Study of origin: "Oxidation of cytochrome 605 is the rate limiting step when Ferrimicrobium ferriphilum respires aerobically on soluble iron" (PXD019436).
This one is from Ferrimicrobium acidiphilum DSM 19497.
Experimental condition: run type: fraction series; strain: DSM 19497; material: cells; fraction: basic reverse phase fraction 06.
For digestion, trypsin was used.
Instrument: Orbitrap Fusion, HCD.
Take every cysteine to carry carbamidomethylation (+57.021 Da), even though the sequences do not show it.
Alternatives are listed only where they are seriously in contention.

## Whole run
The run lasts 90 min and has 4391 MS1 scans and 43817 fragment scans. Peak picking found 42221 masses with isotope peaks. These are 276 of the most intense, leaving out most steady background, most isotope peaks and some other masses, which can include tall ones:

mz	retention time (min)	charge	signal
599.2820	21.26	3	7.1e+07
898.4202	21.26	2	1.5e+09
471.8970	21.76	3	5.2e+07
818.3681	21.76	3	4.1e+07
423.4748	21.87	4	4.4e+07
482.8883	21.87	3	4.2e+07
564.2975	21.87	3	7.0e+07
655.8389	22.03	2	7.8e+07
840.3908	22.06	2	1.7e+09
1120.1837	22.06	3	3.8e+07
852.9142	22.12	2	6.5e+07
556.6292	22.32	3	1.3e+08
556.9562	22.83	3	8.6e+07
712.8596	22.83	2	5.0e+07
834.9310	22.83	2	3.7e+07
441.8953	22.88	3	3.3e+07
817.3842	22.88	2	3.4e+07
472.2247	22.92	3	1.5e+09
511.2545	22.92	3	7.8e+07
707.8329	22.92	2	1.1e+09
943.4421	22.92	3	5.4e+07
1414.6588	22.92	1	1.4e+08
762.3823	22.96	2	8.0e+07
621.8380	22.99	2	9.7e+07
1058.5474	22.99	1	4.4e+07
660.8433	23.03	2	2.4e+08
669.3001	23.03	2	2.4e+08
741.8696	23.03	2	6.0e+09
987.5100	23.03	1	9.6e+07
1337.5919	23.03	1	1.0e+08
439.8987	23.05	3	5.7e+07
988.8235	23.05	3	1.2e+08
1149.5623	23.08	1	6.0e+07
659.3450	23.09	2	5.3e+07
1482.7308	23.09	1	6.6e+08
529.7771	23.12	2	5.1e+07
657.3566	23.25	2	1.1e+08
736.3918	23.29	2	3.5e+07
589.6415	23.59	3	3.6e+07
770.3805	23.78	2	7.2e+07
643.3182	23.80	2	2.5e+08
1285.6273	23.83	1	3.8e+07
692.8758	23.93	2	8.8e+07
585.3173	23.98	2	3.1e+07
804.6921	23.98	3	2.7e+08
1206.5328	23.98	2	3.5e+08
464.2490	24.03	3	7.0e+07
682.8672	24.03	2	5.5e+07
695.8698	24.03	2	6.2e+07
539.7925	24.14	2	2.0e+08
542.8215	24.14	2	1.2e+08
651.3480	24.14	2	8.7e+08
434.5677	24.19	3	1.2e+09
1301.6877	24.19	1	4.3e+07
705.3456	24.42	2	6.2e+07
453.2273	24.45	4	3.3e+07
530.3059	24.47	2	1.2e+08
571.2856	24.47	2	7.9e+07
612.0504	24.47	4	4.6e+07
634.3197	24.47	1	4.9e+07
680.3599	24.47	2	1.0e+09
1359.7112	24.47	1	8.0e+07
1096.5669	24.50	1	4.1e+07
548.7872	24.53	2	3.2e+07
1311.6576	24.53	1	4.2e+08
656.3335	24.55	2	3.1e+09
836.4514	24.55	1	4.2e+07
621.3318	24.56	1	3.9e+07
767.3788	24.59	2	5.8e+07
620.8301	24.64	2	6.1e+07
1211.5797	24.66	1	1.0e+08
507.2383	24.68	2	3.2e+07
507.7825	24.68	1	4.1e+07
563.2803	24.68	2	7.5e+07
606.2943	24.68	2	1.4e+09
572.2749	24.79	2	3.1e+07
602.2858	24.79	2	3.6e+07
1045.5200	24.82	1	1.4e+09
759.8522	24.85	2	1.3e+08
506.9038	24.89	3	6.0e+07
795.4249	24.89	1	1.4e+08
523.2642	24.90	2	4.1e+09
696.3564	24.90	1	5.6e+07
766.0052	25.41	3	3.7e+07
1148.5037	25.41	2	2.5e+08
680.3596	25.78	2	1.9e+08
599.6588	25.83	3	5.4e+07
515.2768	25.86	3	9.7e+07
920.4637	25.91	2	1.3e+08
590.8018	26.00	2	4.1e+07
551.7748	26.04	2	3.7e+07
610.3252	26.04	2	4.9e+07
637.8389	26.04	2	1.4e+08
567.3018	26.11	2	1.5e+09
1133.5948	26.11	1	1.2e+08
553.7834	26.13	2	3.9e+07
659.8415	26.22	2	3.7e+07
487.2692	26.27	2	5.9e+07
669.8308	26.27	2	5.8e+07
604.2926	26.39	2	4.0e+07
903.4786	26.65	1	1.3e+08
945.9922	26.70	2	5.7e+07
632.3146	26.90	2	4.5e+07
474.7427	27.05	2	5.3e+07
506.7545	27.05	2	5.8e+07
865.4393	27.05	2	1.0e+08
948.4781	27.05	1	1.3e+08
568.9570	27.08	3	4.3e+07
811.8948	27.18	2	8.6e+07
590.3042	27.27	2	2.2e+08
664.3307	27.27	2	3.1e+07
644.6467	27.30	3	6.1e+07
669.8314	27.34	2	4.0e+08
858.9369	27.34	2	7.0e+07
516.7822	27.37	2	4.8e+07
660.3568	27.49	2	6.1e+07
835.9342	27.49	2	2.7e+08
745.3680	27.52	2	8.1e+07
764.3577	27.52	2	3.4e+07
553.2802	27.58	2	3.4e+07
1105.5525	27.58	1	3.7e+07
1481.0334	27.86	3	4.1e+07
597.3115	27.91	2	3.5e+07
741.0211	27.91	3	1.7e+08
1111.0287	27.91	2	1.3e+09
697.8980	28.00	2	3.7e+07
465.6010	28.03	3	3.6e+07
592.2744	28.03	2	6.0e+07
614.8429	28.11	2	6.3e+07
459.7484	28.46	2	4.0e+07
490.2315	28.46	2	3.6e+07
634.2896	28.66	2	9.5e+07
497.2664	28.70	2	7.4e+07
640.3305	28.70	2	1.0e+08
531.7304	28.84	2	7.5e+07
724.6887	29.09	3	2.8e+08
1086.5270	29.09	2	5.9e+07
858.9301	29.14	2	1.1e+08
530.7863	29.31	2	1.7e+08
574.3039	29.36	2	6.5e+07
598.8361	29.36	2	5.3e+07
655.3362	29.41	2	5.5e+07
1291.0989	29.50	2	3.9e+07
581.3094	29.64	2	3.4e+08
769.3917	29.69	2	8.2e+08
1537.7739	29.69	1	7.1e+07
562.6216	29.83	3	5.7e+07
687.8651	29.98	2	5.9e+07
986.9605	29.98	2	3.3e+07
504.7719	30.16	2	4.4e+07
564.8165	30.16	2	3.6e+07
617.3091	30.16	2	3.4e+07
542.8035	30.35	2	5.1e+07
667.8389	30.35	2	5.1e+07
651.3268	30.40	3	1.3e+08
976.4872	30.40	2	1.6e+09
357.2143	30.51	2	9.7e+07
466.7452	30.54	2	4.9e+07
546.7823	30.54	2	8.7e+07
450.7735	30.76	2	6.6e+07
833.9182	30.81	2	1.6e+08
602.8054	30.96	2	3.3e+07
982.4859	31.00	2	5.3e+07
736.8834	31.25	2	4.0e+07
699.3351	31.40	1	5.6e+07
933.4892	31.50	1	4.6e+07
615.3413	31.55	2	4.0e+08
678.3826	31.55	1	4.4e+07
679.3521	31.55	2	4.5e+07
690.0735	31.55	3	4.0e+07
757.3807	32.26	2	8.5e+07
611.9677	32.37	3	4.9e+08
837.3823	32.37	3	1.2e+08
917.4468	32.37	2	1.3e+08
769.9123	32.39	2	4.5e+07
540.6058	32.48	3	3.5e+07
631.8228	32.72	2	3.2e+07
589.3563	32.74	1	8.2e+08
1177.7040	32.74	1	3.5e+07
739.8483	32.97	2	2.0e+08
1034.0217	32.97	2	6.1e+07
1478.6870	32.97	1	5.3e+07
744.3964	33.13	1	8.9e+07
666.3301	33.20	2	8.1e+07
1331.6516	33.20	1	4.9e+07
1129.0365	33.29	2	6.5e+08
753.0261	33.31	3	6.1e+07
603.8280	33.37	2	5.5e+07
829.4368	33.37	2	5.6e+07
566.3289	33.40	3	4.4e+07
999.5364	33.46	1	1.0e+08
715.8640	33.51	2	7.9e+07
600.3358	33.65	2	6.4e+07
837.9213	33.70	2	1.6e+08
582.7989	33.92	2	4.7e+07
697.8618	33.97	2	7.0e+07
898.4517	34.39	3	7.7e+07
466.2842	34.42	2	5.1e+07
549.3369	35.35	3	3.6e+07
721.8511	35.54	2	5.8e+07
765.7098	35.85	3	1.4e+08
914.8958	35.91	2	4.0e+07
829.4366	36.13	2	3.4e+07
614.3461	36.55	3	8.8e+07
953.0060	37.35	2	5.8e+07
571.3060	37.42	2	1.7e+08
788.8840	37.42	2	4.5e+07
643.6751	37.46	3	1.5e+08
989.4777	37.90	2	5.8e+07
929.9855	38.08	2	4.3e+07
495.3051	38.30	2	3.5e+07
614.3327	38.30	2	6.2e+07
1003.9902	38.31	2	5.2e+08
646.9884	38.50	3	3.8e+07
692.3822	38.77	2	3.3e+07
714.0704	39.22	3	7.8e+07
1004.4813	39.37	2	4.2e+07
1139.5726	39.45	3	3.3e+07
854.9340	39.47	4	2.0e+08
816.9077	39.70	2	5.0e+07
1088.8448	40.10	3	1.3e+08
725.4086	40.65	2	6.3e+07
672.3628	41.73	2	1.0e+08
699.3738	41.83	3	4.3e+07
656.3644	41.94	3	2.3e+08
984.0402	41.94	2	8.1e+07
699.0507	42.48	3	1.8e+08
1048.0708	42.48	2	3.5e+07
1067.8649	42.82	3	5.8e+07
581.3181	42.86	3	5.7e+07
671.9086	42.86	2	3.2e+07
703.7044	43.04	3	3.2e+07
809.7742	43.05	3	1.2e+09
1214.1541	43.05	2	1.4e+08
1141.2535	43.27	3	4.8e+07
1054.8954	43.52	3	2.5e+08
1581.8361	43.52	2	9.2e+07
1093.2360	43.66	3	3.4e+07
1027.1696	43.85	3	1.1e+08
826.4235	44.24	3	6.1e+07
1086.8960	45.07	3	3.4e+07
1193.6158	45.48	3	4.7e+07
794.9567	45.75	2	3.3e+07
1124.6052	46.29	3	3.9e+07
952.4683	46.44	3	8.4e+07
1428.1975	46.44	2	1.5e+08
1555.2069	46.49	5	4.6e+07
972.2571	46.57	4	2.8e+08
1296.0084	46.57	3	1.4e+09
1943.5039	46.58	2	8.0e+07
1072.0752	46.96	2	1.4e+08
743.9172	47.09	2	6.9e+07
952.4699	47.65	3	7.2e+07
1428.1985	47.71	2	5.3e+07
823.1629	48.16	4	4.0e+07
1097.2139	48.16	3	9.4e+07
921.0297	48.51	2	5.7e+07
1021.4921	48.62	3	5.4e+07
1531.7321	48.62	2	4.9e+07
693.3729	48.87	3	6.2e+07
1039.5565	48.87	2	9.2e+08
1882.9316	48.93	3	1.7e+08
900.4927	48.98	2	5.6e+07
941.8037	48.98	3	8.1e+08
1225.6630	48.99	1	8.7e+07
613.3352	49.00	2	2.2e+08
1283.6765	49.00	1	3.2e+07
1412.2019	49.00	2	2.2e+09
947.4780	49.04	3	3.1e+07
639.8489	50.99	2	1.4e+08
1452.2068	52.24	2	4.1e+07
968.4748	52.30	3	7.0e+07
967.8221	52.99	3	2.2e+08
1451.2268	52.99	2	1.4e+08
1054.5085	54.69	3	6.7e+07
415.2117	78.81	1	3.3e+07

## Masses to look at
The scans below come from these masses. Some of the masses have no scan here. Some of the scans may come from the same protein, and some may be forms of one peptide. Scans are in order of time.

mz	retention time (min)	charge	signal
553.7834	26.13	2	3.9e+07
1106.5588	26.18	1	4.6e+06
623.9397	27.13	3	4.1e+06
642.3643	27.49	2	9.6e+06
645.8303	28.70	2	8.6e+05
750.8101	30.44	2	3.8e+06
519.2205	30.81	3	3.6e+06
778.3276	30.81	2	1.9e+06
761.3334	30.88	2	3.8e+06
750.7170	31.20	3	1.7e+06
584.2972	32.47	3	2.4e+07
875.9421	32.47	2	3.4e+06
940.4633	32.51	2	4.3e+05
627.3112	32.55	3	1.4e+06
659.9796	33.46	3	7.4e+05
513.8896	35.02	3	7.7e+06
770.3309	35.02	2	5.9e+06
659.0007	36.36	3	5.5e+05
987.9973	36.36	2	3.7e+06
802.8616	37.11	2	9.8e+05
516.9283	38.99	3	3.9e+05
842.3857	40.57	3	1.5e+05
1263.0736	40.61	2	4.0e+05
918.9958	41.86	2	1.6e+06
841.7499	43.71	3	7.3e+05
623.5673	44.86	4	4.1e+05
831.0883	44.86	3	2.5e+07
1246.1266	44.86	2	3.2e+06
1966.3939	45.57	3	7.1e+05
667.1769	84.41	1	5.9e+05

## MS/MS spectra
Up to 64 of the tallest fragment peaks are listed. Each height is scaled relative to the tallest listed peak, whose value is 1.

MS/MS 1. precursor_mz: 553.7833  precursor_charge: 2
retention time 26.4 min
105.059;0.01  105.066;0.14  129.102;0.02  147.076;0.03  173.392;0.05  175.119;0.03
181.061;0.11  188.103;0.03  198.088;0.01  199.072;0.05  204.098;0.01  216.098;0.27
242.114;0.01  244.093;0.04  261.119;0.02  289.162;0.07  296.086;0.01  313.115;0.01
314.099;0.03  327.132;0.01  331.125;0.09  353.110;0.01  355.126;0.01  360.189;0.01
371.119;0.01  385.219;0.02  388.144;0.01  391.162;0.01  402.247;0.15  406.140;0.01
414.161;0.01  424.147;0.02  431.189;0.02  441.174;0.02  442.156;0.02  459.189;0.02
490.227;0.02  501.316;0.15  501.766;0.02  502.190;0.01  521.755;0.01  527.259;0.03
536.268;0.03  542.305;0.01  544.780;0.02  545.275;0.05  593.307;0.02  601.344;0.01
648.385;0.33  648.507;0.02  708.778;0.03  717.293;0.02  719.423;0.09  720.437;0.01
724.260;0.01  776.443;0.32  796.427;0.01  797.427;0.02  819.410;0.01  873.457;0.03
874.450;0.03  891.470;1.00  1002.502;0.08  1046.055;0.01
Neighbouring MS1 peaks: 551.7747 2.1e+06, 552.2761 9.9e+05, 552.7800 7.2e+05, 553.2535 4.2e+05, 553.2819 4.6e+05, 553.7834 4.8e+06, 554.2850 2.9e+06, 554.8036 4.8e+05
ID: SQDGAFVLNR
Confidence: 0.99
Interpreted peaks:
175.12	y1+
188.10	a2+
198.09	b2-H2O+
199.07	b2-NH3+
216.10	b2+
244.09	int QD
289.16	y2+
313.12	b3-H2O+
314.10	b3-NH3+
331.13	b3+
371.12	b4-NH3+
385.22	y3-NH3+
388.14	b4+
391.16	int DGAF
402.25	y3+
431.19	a5+
441.17	b5-H2O+
442.16	b5-NH3+
459.19	b5+
501.32	y4+
544.78	prec-H2O++
545.28	prec-NH3++
648.39	y5+
719.42	y6+
776.44	y7+
873.46	y8-H2O+
874.45	y8-NH3+
891.47	y8+
1002.50	y9-NH3+

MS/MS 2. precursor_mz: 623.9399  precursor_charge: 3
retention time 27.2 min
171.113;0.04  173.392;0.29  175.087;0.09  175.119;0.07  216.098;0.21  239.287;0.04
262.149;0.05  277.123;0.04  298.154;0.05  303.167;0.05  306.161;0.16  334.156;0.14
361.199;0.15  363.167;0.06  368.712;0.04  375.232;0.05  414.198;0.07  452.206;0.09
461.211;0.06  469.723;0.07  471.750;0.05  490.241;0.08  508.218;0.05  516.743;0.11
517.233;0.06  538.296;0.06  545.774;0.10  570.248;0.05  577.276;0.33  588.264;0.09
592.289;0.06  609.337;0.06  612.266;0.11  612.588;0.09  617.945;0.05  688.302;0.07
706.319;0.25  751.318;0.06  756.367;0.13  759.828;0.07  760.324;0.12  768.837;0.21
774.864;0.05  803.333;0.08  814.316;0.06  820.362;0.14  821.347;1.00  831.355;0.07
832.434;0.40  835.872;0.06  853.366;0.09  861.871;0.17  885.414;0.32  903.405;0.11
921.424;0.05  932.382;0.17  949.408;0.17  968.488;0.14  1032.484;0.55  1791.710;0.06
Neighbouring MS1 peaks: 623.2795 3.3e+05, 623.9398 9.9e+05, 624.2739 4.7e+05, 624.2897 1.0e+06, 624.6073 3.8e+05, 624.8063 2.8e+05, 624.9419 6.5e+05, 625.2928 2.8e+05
ID: FWKDENTQDESEWR
Confidence: 0.99
Interpreted peaks:
175.12	y1+
216.10	int NT
306.16	a2+
334.16	b2+
361.20	y2+
452.21	b7-H2O++
461.21	b7++
490.24	y3+
577.28	b4+
617.95	prec-H2O+++
688.30	b5-H2O+
706.32	b5+
759.83	y12-H2O++
760.32	y12-NH3++
768.84	y12++
803.33	b6-NH3+
820.36	b6+
821.35	y6+
853.37	y13-NH3++
861.87	y13++
903.41	b7-H2O+
921.42	b7+
932.38	y7-NH3+
949.41	y7+

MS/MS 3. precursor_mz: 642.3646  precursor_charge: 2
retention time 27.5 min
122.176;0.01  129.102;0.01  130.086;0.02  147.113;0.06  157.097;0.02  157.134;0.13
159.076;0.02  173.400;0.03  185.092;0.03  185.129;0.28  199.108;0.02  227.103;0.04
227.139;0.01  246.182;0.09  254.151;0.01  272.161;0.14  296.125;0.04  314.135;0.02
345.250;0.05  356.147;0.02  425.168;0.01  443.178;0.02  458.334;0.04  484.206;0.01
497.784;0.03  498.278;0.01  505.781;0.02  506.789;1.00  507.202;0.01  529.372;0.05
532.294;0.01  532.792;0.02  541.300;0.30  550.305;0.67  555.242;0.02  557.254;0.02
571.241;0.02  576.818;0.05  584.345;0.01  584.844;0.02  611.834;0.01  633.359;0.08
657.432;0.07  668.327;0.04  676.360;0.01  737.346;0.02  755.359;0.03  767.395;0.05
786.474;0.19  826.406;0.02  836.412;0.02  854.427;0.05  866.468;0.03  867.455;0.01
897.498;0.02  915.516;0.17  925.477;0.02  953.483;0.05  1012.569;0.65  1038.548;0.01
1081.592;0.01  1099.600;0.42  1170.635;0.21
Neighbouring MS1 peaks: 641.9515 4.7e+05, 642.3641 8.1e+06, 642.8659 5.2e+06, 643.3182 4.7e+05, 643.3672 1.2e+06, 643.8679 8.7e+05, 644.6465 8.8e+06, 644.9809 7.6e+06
ID: IASPEEQALVVK
Confidence: 0.99
Interpreted peaks:
129.10	y1-H2O+
130.09	y1-NH3+
147.11	y1+
157.10	int SP-CO
157.13	a2+
159.08	int AS
185.09	int SP
185.13	b2+
199.11	int PE-CO
227.10	int PE
246.18	y2+
254.15	b3-H2O+
272.16	b3+
296.13	int SPE-H2O
314.14	int SPE
345.25	y3+
356.15	int PEE
443.18	int SPEE
458.33	y4+
484.21	int PEEQ
497.78	y9-H2O++
498.28	y9-NH3++
506.79	y9++
529.37	y5+
541.30	y10-H2O++
550.31	y10++
555.24	int PEEQA
576.82	y11-H2O++
633.36	prec-H2O++
657.43	y6+
668.33	int PEEQAL
737.35	b7-H2O+
755.36	b7+
786.47	y7+
897.50	y8-H2O+
915.52	y8+
1012.57	y9+
1038.55	b10+
1081.59	y10-H2O+
1099.60	y10+
1170.64	y11+

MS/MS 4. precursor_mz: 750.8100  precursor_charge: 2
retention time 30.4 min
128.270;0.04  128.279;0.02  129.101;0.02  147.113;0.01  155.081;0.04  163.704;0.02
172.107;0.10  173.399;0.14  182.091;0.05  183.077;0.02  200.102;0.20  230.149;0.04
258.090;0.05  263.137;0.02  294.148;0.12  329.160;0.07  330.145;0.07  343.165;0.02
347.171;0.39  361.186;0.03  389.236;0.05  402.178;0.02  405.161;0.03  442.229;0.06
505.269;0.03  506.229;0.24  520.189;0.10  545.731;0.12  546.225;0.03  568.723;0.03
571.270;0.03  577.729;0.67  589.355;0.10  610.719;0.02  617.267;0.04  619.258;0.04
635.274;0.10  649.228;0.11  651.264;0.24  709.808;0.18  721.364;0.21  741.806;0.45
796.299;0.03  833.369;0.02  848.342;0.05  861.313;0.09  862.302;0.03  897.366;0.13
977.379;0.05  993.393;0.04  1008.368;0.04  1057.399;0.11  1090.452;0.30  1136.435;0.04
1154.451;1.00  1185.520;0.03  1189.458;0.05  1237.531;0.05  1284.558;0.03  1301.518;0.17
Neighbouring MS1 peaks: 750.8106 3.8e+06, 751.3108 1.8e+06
ID: QAFPCFDEPDM(ox)K
Confidence: 0.99
Interpreted peaks:
129.10	y1-H2O+
147.11	y1+
172.11	a2+
182.09	b2-H2O+
183.08	b2-NH3+
200.10	b2+
230.15	y2-CH4SO+
258.09	int PC
294.15	y2+
329.16	b3-H2O+
330.15	b3-NH3+
347.17	b3+
405.16	int FPC
442.23	y4-CH4SO+
506.23	y4+
520.19	int PCFD
545.73	y9-CH4SO++
568.72	y9-H2O++
571.27	y5-CH4SO+
577.73	y9++
617.27	y5-H2O+
635.27	y5+
649.23	int PCFDE
651.26	y10++
741.81	prec-H2O++
833.37	y7-CH4SO+
848.34	b7-H2O+
897.37	y7+
977.38	b8-H2O+
993.39	y8-CH4SO+
1057.40	y8+
1090.45	y9-CH4SO+
1136.44	y9-H2O+
1154.45	y9+
1189.46	b10-H2O+
1301.52	y10+

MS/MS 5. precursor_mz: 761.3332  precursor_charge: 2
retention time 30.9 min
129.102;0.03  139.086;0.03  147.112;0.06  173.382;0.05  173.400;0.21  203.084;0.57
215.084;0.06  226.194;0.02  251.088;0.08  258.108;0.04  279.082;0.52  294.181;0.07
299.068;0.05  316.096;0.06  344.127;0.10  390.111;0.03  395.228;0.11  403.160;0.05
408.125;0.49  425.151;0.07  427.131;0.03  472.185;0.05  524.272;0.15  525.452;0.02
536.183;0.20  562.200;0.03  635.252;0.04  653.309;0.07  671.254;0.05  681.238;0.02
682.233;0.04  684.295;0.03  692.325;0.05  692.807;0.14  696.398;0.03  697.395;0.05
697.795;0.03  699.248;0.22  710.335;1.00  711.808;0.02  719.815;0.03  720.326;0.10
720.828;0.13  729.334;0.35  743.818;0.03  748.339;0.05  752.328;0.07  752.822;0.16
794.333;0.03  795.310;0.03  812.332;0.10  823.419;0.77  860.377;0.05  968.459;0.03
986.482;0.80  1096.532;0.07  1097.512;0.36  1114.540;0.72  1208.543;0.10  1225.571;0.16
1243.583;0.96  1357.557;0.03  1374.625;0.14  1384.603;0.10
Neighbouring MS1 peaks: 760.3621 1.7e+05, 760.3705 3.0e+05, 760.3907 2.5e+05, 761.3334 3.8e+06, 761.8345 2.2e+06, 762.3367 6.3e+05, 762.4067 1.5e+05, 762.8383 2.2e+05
ID: M(ox)MEQYLGEETFK
Confidence: 0.98
Interpreted peaks:
129.10	y1-H2O+
147.11	y1+
215.08	b2-CH4SO+
251.09	a2+
258.11	int EQ
279.08	b2+
294.18	y2+
344.13	b3-CH4SO+
390.11	b3-H2O+
395.23	y3+
408.13	b3+
472.19	b4-CH4SO+
524.27	y4+
536.18	b4+
635.25	b5-CH4SO+
653.31	y5+
671.25	a5+
681.24	b5-H2O+
692.33	y6-H2O+
699.25	b5+
710.34	y6+
729.33	prec-CH4SO++
752.33	prec-H2O++
752.82	prec-NH3++
795.31	b6-NH3+
812.33	b6+
823.42	y7+
986.48	y8+
1096.53	y9-H2O+
1097.51	y9-NH3+
1114.54	y9+
1225.57	y10-H2O+
1243.58	y10+
1374.63	y11+

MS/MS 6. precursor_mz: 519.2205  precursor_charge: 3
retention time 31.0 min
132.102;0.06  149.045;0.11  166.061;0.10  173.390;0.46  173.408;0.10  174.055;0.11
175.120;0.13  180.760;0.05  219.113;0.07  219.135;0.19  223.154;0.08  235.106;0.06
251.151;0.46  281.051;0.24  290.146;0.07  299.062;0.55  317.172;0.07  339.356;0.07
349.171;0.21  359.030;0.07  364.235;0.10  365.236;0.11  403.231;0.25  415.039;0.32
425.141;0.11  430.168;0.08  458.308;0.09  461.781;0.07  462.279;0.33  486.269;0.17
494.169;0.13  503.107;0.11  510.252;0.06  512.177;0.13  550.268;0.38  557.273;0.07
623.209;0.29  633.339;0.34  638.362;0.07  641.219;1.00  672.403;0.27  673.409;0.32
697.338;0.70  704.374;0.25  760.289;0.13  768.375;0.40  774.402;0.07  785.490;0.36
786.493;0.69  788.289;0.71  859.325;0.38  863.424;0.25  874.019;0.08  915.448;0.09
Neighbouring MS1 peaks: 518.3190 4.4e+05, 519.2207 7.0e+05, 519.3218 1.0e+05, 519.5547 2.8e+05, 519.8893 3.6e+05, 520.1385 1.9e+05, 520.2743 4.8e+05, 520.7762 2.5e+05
ID: HGDDSEFAFM(ox)LDR
Confidence: 0.99
Interpreted peaks:
175.12	y1+
219.11	int FA
290.15	y2+
317.17	y5-CH4SO++
349.17	y5++
403.23	y3+
425.14	b4+
430.17	b8++
486.27	y4-CH4SO+
494.17	b5-H2O+
512.18	b5+
550.27	y4+
623.21	b6-H2O+
633.34	y5-CH4SO+
641.22	b6+
697.34	y5+
704.37	y6-CH4SO+
760.29	a7+
768.38	y6+
788.29	b7+
859.33	b8+
915.45	y7+

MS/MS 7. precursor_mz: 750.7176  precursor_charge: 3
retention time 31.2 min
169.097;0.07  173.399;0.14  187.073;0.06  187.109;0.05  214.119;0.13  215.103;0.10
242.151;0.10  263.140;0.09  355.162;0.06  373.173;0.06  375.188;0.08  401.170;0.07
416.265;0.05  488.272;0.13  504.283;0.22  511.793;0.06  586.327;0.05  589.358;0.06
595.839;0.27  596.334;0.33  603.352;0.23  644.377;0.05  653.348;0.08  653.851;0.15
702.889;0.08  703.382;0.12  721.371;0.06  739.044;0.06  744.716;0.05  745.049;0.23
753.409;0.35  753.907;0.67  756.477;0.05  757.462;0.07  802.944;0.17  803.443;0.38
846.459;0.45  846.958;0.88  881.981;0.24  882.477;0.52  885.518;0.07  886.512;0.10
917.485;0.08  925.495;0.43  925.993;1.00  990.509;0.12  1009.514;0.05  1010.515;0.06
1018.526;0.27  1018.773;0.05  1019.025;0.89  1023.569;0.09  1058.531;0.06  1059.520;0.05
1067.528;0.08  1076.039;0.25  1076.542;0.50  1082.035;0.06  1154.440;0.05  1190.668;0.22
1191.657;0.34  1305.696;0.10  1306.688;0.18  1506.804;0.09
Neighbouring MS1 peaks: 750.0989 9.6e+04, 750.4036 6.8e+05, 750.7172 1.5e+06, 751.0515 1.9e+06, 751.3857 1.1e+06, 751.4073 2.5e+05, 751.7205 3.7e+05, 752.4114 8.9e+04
ID: VNGESASVTVDPAHEIVQ(deam)IQR
Confidence: 0.90
Close rivals: VNGESASVTVDPAHEIVQIQ(deam)R (0.05)
Positional isomers that this scan does not fully resolve.
Interpreted peaks under the best match:
169.10	int PA
187.07	int GE
187.11	int SV
214.12	b2+
215.10	int VD
242.15	int IQ
416.27	y3+
596.33	y10++
644.38	y5+
653.85	y11++
703.38	y12++
744.72	prec-H2O+++
745.05	prec-NH3+++
753.91	y13++
757.46	y6+
803.44	y14++
846.96	y15++
882.48	y16++
886.51	y7+
917.49	y17-NH3++
925.99	y17++
990.51	y18++
1010.52	y19-NH3++
1019.03	y19++
1023.57	y8+
1067.53	y20-NH3++
1076.04	y20++
1076.54	y20++ iso1
1191.66	y10+
1306.69	y11+
1506.80	y13+

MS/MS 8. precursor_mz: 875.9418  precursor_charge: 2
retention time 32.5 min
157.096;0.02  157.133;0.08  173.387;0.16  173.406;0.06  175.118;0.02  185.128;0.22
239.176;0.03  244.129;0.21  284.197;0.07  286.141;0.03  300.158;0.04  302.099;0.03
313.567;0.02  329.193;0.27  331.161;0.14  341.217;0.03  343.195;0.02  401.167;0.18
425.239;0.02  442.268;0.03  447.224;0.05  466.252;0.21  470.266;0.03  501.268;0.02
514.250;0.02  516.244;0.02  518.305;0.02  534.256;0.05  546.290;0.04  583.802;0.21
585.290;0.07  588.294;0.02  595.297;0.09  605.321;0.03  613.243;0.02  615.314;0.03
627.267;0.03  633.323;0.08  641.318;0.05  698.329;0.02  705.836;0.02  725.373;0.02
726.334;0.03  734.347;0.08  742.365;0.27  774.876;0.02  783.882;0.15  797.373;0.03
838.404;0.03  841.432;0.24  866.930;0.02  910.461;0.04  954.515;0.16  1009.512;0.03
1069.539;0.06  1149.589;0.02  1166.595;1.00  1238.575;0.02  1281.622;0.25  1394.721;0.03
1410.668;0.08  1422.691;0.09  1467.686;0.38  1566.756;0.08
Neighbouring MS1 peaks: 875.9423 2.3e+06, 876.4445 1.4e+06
ID: ALVGEDPDIVFEHPGR
Confidence: 0.99
Interpreted peaks:
157.10	int VG
157.13	a2+
175.12	y1+
185.13	b2+
284.20	b3+
286.14	int VGE
302.10	int GED
329.19	y3+
341.22	b4+
401.17	int VGED
425.24	int PDIV
442.27	a5+
466.25	y4+
470.27	b5+
583.80	y10++
585.29	b6+
595.30	y5+
641.32	y11++
705.84	y12++
734.35	y13++
742.37	y6+
774.88	y14-H2O++
783.88	y14++
797.37	b8+
841.43	y7+
866.93	prec-H2O++
910.46	b9+
954.52	y8+
1009.51	b10+
1069.54	y9+
1166.60	y10+
1281.62	y11+
1410.67	y12+
1422.69	b13+
1467.69	y13+
1566.76	y14+

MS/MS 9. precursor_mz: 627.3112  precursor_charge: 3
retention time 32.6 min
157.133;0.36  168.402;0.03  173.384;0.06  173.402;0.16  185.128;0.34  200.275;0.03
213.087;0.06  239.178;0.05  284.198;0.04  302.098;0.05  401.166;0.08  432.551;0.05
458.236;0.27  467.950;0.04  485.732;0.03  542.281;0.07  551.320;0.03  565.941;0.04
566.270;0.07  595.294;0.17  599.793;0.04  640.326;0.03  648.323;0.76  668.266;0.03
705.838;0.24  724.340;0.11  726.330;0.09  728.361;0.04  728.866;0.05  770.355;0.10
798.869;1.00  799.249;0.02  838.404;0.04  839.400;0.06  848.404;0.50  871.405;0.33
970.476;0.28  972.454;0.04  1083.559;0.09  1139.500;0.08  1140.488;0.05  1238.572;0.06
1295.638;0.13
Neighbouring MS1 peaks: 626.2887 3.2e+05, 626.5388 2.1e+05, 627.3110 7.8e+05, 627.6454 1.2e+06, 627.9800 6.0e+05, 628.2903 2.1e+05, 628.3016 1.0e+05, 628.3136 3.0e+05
Relative to scan 8, the neutral mass is about 129.04 Da heavier. Recurring here: that scan's b2+ and b3+. Moved by the same mass: scan 8's y3+ to 458.24 (y4+ here), y4+ to 595.29 (y5+ here), y5+ to 724.34 (y6+ here), y6+ to 871.41 (y7+ here), y7+ to 970.48 (y8+ here).
ID: ALVGEDPDIVFEHPGRE
Confidence: 0.99
Interpreted peaks:
157.13	a2+
185.13	b2+
213.09	int DP
284.20	b3+
302.10	int GED
401.17	int VGED
458.24	y4+
542.28	y9++
565.94	y15+++
566.27	y15+++ iso1
595.29	y5+
599.79	y10++
648.32	y11++
705.84	y12++
724.34	y6+
770.36	y13++
798.87	y14++
839.40	y15-H2O++
848.40	y15++
871.41	y7+
970.48	y8+
1083.56	y9+
1295.64	y11+

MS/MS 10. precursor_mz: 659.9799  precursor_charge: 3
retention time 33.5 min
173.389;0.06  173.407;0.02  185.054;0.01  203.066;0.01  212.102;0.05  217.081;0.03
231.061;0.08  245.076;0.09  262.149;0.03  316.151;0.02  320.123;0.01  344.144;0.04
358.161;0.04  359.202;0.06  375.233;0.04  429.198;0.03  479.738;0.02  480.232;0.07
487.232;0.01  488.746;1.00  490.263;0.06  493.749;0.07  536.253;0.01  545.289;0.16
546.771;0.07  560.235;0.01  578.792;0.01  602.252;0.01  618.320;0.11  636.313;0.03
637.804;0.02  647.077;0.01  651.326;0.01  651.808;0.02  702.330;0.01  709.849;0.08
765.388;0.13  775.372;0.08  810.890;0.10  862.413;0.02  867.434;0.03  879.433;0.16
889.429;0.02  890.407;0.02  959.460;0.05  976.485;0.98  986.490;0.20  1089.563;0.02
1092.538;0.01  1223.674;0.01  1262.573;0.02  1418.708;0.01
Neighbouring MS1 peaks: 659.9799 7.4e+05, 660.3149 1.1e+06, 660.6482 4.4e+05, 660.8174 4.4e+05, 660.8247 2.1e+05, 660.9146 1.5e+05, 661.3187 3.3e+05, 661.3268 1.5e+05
ID: DEIAMFDGIPSAEKDPSR
Confidence: 0.99
Interpreted peaks:
217.08	a2+
245.08	b2+
262.15	y2+
320.12	int FDG
358.16	b3+
359.20	y3+
429.20	b4+
493.75	y9++
560.24	b5+
578.79	y11++
636.31	y12++
709.85	y13++
775.37	y14++
810.89	y15++
867.43	y16++
889.43	y8+
986.49	y9+
1418.71	y13+
Probably mixed in: DDLPNFQDISR, charge 2, m/z 660.32; its peaks: b2+ 231.06, b3+ 344.14, y3+ 375.23, y4+ 490.26, y5+ 618.32, y6+ 765.39, y7+ 879.43, y8+ 976.49, y9+ 1089.56

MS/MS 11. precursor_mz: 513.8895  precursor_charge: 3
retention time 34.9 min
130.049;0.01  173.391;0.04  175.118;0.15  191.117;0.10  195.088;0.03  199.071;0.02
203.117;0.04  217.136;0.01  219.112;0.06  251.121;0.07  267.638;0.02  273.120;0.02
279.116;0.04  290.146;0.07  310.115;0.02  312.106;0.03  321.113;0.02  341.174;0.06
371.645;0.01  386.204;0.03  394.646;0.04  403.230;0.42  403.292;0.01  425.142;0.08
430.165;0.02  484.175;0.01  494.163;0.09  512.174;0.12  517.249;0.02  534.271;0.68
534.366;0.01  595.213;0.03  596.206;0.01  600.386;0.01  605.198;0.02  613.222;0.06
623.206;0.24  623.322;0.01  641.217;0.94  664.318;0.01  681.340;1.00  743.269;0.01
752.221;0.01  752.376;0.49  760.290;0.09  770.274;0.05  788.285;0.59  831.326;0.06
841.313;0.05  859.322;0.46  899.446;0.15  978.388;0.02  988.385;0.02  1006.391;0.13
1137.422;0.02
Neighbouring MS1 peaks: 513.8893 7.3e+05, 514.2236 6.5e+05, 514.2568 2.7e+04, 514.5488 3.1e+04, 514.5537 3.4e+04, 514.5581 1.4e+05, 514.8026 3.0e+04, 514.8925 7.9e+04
Against scan 6, this peptide measures about 15.99 Da lighter. The peaks in common include that scan's b5+, b6+, b7+, b8+, b8++, y1+, y2+ and y3+. Shifted by that mass, divided by the ion's charge: that scan's y4+ to 534.27, y5+ to 681.34, y5++ to 341.17, y6+ to 752.38, y7+ to 899.45.
ID: HGDDSEFAFMLDR
Confidence: 0.99
Interpreted peaks:
175.12	y1+
191.12	int FA-CO
195.09	b2+
219.11	int FA
251.12	int FM-CO
267.64	y4++
273.12	y2-NH3+
279.12	int FM
290.15	y2+
310.12	b3+
312.11	b6-H2O++
321.11	b6++
341.17	y5++
386.20	y3-NH3+
394.65	b7++
403.23	y3+
425.14	b4+
430.17	b8++
484.18	a5+
494.16	b5-H2O+
512.17	b5+
517.25	y4-NH3+
534.27	y4+
613.22	a6+
623.21	b6-H2O+
641.22	b6+
664.32	y5-NH3+
681.34	y5+
752.38	y6+
760.29	a7+
770.27	b7-H2O+
788.29	b7+
831.33	a8+
841.31	b8-H2O+
859.32	b8+
899.45	y7+
988.39	b9-H2O+
1006.39	b9+
1137.42	b10+

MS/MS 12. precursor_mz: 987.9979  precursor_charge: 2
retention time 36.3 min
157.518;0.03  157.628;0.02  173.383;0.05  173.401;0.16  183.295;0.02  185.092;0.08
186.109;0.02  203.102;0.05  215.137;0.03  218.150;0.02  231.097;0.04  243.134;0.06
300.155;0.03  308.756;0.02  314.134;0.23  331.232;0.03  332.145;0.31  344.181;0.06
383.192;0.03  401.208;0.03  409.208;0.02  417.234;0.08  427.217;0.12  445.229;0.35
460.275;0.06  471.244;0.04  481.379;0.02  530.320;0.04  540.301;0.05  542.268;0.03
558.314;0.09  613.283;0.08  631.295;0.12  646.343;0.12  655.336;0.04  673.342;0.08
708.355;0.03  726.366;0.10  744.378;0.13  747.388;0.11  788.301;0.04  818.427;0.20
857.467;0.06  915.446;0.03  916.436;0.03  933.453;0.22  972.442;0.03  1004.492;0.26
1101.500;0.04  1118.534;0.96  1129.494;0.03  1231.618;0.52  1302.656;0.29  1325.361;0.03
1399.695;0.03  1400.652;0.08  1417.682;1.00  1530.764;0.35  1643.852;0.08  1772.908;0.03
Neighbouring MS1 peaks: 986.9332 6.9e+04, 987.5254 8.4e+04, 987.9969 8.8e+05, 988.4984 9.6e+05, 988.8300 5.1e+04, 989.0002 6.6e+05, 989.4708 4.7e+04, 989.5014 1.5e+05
ID: TTELIDAINADATGEELAK
Confidence: 0.99
Interpreted peaks:
185.09	b2-H2O+
203.10	b2+
215.14	int EL-CO
218.15	y2+
231.10	int TE
243.13	int EL
300.16	int IDA
314.13	b3-H2O+
331.23	y3+
332.15	b3+
344.18	int TEL
417.23	a4+
427.22	b4-H2O+
445.23	b4+
460.28	y4+
471.24	int ELID
530.32	a5+
540.30	b5-H2O+
558.31	b5+
646.34	y6+
655.34	b6-H2O+
673.34	b6+
726.37	b7-H2O+
744.38	b7+
747.39	y7+
818.43	y8+
857.47	b8+
915.45	y9-H2O+
916.44	y9-NH3+
933.45	y9+
1004.49	y10+
1101.50	y11-NH3+
1118.53	y11+
1231.62	y12+
1302.66	y13+
1400.65	y14-NH3+
1417.68	y14+
1530.76	y15+
1643.85	y16+
1772.91	y17+

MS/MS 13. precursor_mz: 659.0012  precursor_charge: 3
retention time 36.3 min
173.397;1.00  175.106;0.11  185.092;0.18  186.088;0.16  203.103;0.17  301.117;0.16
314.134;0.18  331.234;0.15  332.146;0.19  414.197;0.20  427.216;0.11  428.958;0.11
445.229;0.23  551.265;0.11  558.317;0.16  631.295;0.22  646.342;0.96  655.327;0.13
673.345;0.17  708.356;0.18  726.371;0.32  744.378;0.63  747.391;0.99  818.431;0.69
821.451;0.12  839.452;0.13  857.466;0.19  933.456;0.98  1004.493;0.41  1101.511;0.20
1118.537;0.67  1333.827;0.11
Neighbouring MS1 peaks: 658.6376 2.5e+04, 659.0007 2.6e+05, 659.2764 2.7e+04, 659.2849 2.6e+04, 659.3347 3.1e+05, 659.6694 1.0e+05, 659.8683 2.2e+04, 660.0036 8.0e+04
The same neutral mass as scan 12, in a different charge state and at about the same time. Shared peaks include scan 12's b8+, y3+, y6+, y7+, y8+, y9+, y10+ and y11+.
ID: TTELIDAINADATGEELAK
Confidence: 0.99
Interpreted peaks:
175.11	a2+
185.09	b2-H2O+
186.09	int NA
203.10	b2+
301.12	int NAD
314.13	b3-H2O+
331.23	y3+
332.15	b3+
414.20	int DAIN
427.22	b4-H2O+
445.23	b4+
551.27	y11-NH3++
558.32	b5+
646.34	y6+
655.33	b6-H2O+
673.35	b6+
726.37	b7-H2O+
744.38	b7+
747.39	y7+
818.43	y8+
839.45	b8-H2O+
857.47	b8+
933.46	y9+
1004.49	y10+
1101.51	y11-NH3+
1118.54	y11+

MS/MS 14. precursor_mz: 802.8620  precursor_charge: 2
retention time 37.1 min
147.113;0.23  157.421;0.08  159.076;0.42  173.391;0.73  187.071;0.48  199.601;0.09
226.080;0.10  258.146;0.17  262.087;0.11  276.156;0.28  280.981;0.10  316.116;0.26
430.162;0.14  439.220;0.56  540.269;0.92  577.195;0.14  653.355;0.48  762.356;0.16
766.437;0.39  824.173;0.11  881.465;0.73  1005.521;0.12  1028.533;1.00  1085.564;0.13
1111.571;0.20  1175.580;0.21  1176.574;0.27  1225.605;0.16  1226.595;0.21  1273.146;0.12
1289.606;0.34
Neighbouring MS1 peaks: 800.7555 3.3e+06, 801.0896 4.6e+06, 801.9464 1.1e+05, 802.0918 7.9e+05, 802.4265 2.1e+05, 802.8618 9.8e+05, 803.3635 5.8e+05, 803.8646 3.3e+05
ID: DAENM(ox)FDLLTYEK
Confidence: 0.99
Interpreted peaks:
147.11	y1+
159.08	a2+
187.07	b2+
258.15	y2-H2O+
262.09	int NM(ox)
276.16	y2+
316.12	b3+
430.16	b4+
439.22	y3+
540.27	y4+
577.20	b5+
653.36	y5+
766.44	y6+
881.47	y7+
1028.53	y8+
1111.57	y9-CH4SO+
1175.58	y9+
1176.57	y9+ iso1
1289.61	y10+

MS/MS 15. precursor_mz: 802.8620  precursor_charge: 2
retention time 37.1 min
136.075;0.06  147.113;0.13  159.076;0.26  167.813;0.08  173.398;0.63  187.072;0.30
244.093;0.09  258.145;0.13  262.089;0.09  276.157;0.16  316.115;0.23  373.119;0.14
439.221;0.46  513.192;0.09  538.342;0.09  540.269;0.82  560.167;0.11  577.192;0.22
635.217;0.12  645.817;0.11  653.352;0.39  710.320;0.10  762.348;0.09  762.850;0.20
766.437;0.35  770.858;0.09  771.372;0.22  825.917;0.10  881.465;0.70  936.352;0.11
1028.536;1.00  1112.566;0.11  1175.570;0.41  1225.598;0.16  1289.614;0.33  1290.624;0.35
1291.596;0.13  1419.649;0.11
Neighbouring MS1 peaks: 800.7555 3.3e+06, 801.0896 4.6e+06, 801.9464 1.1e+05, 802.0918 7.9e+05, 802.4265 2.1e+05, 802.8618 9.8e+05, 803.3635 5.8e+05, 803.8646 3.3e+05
Same precursor as scan 14 and at about the same time. Shared peaks include that scan's y3+, y4+, y5+, y6+, y7+, y8+, y9+ and y10+.
ID: DAENM(ox)FDLLTYEK
Confidence: 0.99
Interpreted peaks:
136.08	imm. Y
147.11	y1+
159.08	a2+
187.07	b2+
244.09	int EN
258.15	y2-H2O+
262.09	int NM(ox)
276.16	y2+
316.12	b3+
439.22	y3+
540.27	y4+
560.17	b5-NH3+
577.19	b5+
653.35	y5+
766.44	y6+
881.47	y7+
1028.54	y8+
1175.57	y9+
1289.61	y10+
1290.62	y10+ iso1

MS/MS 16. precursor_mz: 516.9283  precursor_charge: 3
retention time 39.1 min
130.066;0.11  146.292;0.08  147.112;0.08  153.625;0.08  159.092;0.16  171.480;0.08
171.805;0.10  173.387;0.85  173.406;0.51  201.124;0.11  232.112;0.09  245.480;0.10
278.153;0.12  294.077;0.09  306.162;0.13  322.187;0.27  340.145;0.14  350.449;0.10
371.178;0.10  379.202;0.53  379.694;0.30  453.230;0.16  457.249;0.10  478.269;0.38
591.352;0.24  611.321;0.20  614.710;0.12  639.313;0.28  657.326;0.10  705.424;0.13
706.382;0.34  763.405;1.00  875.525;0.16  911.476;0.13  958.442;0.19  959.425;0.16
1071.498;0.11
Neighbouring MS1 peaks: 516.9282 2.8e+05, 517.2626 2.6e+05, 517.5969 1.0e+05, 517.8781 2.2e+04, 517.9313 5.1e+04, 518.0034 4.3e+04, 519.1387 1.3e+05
ID: IAHMWFGDLVTMK
Confidence: 0.99
Interpreted peaks:
147.11	y1+
159.09	imm. W
201.12	int VT
278.15	y2+
322.19	b3+
340.15	int AHM
379.20	y3+
453.23	b4+
478.27	y4+
591.35	y5+
639.31	b5+
706.38	y6+
763.41	y7+
958.44	b8+
1071.50	b9+

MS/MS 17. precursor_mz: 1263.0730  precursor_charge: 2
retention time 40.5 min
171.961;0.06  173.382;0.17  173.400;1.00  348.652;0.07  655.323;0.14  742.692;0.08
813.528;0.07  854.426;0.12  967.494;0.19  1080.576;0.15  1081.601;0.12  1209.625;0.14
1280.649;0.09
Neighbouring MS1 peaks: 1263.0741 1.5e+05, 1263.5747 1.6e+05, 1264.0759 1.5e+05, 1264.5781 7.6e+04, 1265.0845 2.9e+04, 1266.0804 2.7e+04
ID: IGHFAEAQILEAM(ox)EVDYIDESE
Confidence: 0.90
Interpreted peaks:
655.32	b6+
854.43	b8+
967.49	b9+
1080.58	b10+
1209.63	b11+
1280.65	b12+

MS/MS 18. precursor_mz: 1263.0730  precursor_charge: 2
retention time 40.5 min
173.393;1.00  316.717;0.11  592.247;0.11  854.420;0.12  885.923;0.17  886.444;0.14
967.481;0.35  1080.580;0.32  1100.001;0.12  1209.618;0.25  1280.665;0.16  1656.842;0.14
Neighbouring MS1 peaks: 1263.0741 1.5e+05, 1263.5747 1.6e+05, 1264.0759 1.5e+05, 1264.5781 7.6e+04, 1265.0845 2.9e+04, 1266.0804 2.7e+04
The same precursor as scan 17 and at about the same time. Shared peaks include that scan's b8+, b9+, b10+, b11+ and b12+.
ID: IGHFAEAQILEAM(ox)EVDYIDESE
Confidence: 0.90
Interpreted peaks:
592.25	y5+
854.42	b8+
885.92	b16++
967.48	b9+
1080.58	b10+
1209.62	b11+
1280.67	b12+

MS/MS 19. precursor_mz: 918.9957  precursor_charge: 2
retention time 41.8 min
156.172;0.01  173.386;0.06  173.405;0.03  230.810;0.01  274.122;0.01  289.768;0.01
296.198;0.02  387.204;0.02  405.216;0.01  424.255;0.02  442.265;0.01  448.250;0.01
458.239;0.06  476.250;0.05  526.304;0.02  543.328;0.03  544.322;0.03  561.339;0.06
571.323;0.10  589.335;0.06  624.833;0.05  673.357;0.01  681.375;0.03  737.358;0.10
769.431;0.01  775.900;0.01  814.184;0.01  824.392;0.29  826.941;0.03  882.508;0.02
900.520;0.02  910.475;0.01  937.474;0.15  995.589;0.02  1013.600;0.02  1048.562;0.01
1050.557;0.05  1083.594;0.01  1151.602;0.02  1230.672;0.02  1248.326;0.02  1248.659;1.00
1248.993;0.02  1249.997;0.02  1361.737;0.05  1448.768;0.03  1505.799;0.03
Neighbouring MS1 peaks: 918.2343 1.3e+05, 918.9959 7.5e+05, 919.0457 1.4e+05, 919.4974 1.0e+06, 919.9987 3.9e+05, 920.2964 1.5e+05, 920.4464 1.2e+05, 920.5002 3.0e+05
ID: LAFGSLPTLISPSSYQR
Confidence: 0.99
Interpreted peaks:
405.22	int FGSL
458.24	b5-H2O+
476.25	b5+
561.34	a6+
571.32	b6-H2O+
589.34	b6+
624.83	y11++
681.38	y12++
737.36	y6+
769.43	b8-H2O+
824.39	y7+
826.94	y15++
882.51	b9-H2O+
900.52	b9+
910.48	prec-NH3++
937.47	y8+
995.59	b10-H2O+
1013.60	b10+
1050.56	y9+
1151.60	y10+
1248.66	y11+
1361.74	y12+
1448.77	y13+
1505.80	y14+

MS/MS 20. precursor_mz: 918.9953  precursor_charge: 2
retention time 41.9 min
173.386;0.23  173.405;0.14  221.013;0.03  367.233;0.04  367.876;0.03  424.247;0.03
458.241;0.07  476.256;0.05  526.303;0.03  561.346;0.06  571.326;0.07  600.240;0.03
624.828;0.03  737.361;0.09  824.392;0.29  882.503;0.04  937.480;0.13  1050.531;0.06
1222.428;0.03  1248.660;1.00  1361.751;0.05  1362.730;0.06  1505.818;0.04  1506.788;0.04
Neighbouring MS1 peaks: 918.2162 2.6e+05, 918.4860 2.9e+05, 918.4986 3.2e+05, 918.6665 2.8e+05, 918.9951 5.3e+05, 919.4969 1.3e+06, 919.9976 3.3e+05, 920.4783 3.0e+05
The same precursor as scan 19 and at about the same time. Shared peaks include scan 19's b5+, y6+, y7+, y8+, y11+, y11++, y12+ and y14+.
ID: LAFGSLPTLISPSSYQR
Confidence: 0.90
Interpreted peaks:
458.24	b5-H2O+
476.26	b5+
571.33	b6-H2O+
624.83	y11++
737.36	y6+
824.39	y7+
882.50	b9-H2O+
937.48	y8+
1248.66	y11+
1361.75	y12+
1505.82	y14+

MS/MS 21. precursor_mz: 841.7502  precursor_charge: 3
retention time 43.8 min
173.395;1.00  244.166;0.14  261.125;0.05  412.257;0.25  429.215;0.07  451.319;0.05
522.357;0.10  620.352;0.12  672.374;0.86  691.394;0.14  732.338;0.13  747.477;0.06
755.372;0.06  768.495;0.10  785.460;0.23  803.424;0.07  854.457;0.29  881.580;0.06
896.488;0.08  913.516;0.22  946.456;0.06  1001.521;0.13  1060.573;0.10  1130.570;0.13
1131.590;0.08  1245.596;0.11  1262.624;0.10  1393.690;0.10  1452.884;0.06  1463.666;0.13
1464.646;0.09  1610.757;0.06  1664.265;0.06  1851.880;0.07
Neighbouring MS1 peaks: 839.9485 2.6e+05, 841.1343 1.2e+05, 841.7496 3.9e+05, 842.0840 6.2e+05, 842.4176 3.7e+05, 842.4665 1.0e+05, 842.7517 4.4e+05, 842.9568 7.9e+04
ID: VAQHAIAYFEDW(diox)FQIPYPAPK
Confidence: 0.90
Interpreted peaks:
244.17	y2+
261.13	int PY
412.26	y4+
429.22	int PYPA
620.35	b6+
672.37	y6+
691.39	b7+
732.34	b12++
785.46	y7+
854.46	b8+
896.49	y8-NH3+
913.52	y8+
1001.52	b9+
1130.57	b10+
1245.60	b11+
1393.69	y11+
1463.67	b12+
1851.88	b15+

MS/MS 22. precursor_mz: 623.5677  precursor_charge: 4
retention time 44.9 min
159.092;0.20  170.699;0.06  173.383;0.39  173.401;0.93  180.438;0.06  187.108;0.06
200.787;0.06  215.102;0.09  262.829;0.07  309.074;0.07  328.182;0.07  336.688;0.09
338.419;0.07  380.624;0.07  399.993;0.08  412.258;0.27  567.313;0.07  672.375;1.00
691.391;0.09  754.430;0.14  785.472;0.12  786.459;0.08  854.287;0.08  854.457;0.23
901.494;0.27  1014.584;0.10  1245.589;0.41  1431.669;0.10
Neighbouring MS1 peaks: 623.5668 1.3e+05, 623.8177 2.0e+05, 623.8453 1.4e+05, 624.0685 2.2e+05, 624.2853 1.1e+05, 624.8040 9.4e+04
Against scan 21, the neutral mass is about 31.99 Da lighter. Shared peaks include that scan's b7+, b8+, b11+, y4+ and y6+. Moved by the same mass: scan 21's b12+ to 1431.67.
ID: VAQHAIAYFEDWFQIPYPAPK
Confidence: 0.90
Interpreted peaks:
159.09	imm. W
328.18	y6-NH3++
336.69	y6++
412.26	y4+
672.38	y6+
691.39	b7+
854.46	b8+
1245.59	b11+
1431.67	b12+

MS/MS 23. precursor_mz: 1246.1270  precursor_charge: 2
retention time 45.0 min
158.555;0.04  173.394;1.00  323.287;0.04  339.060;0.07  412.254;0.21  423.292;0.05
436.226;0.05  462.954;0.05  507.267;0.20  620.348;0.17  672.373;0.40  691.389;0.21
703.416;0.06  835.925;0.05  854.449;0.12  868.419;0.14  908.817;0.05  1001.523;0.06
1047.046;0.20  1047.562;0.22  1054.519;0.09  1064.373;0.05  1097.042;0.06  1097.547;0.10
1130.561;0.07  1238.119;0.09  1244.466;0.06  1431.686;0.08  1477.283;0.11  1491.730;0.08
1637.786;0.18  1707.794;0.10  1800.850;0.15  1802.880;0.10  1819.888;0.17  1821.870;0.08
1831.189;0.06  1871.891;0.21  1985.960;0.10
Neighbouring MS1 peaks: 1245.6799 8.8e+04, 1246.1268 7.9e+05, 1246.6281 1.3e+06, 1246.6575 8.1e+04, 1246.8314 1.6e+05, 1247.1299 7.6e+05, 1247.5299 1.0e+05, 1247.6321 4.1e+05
The same neutral mass as scan 22, at another charge and at about the same time. Shared peaks include scan 22's b7+, b8+, b12+, y4+ and y6+.
ID: VAQHAIAYFEDWFQIPYPAPK
Confidence: 0.99
Interpreted peaks:
412.25	y4+
436.23	b4+
507.27	b5+
620.35	b6+
672.37	y6+
691.39	b7+
854.45	b8+
1001.52	b9+
1097.04	y18++
1097.55	y18++ iso1
1130.56	b10+
1431.69	b12+
1637.79	y13+
1800.85	y14+
1802.88	b15-NH3+
1819.89	b15+
1871.89	y15+

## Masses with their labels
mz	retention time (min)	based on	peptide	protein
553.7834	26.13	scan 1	SQDGAFVLNR	pepN
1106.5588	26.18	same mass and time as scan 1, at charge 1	SQDGAFVLNR	pepN
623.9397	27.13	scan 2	FWKDENTQDESEWR	ccr
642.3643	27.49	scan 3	IASPEEQALVVK	pepN
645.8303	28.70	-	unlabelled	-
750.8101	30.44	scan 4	QAFPCFDEPDM(ox)K	pepN
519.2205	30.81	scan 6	HGDDSEFAFM(ox)LDR	pepN
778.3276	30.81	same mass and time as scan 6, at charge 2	HGDDSEFAFM(ox)LDR	pepN
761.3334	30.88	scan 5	M(ox)MEQYLGEETFK	pepN
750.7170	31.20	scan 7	VNGESASVTVDPAHEIVQ(deam)IQR (site uncertain)	pepN
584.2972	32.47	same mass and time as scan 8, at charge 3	ALVGEDPDIVFEHPGR	ccr
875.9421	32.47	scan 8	ALVGEDPDIVFEHPGR	ccr
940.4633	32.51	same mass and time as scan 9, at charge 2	ALVGEDPDIVFEHPGRE	ccr
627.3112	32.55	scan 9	ALVGEDPDIVFEHPGRE	ccr
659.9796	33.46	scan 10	DEIAMFDGIPSAEKDPSR	ccr
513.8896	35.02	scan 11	HGDDSEFAFMLDR	pepN
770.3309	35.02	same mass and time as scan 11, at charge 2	HGDDSEFAFMLDR	pepN
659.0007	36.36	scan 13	TTELIDAINADATGEELAK	ccr
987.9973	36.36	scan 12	TTELIDAINADATGEELAK	ccr
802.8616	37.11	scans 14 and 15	DAENM(ox)FDLLTYEK	pepN
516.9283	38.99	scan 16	IAHMWFGDLVTMK	pepN
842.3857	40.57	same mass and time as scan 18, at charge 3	IGHFAEAQILEAM(ox)EVDYIDESE	pdxS
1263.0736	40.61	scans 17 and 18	IGHFAEAQILEAM(ox)EVDYIDESE	pdxS
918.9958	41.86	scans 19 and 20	LAFGSLPTLISPSSYQR	pepN
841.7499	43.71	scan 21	VAQHAIAYFEDW(diox)FQIPYPAPK	pepN
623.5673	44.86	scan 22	VAQHAIAYFEDWFQIPYPAPK	pepN
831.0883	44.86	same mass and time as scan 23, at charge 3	VAQHAIAYFEDWFQIPYPAPK	pepN
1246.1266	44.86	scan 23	VAQHAIAYFEDWFQIPYPAPK	pepN
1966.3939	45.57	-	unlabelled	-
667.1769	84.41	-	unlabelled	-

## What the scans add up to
- Scans 1, 3, 4, 5, 6, 7, 11, 14, 15, 16, 19, 20, 21, 22 and 23: 10 peptides of Aminopeptidase (pepN, A0A0D8FXE1). These scans cover residues 62-82, 136-147, 233-253, 303-315, 376-388, 395-406, 603-614, 692-704, 743-752 and 785-801 of its 847 residues.
- Scans 2, 8, 9, 10, 12 and 13: 5 peptides of Crotonyl-CoA reductase (ccr, A0A0D8FTF6). These scans cover residues 2-20, 35-52, 284-297 and 305-321 of its 454 residues.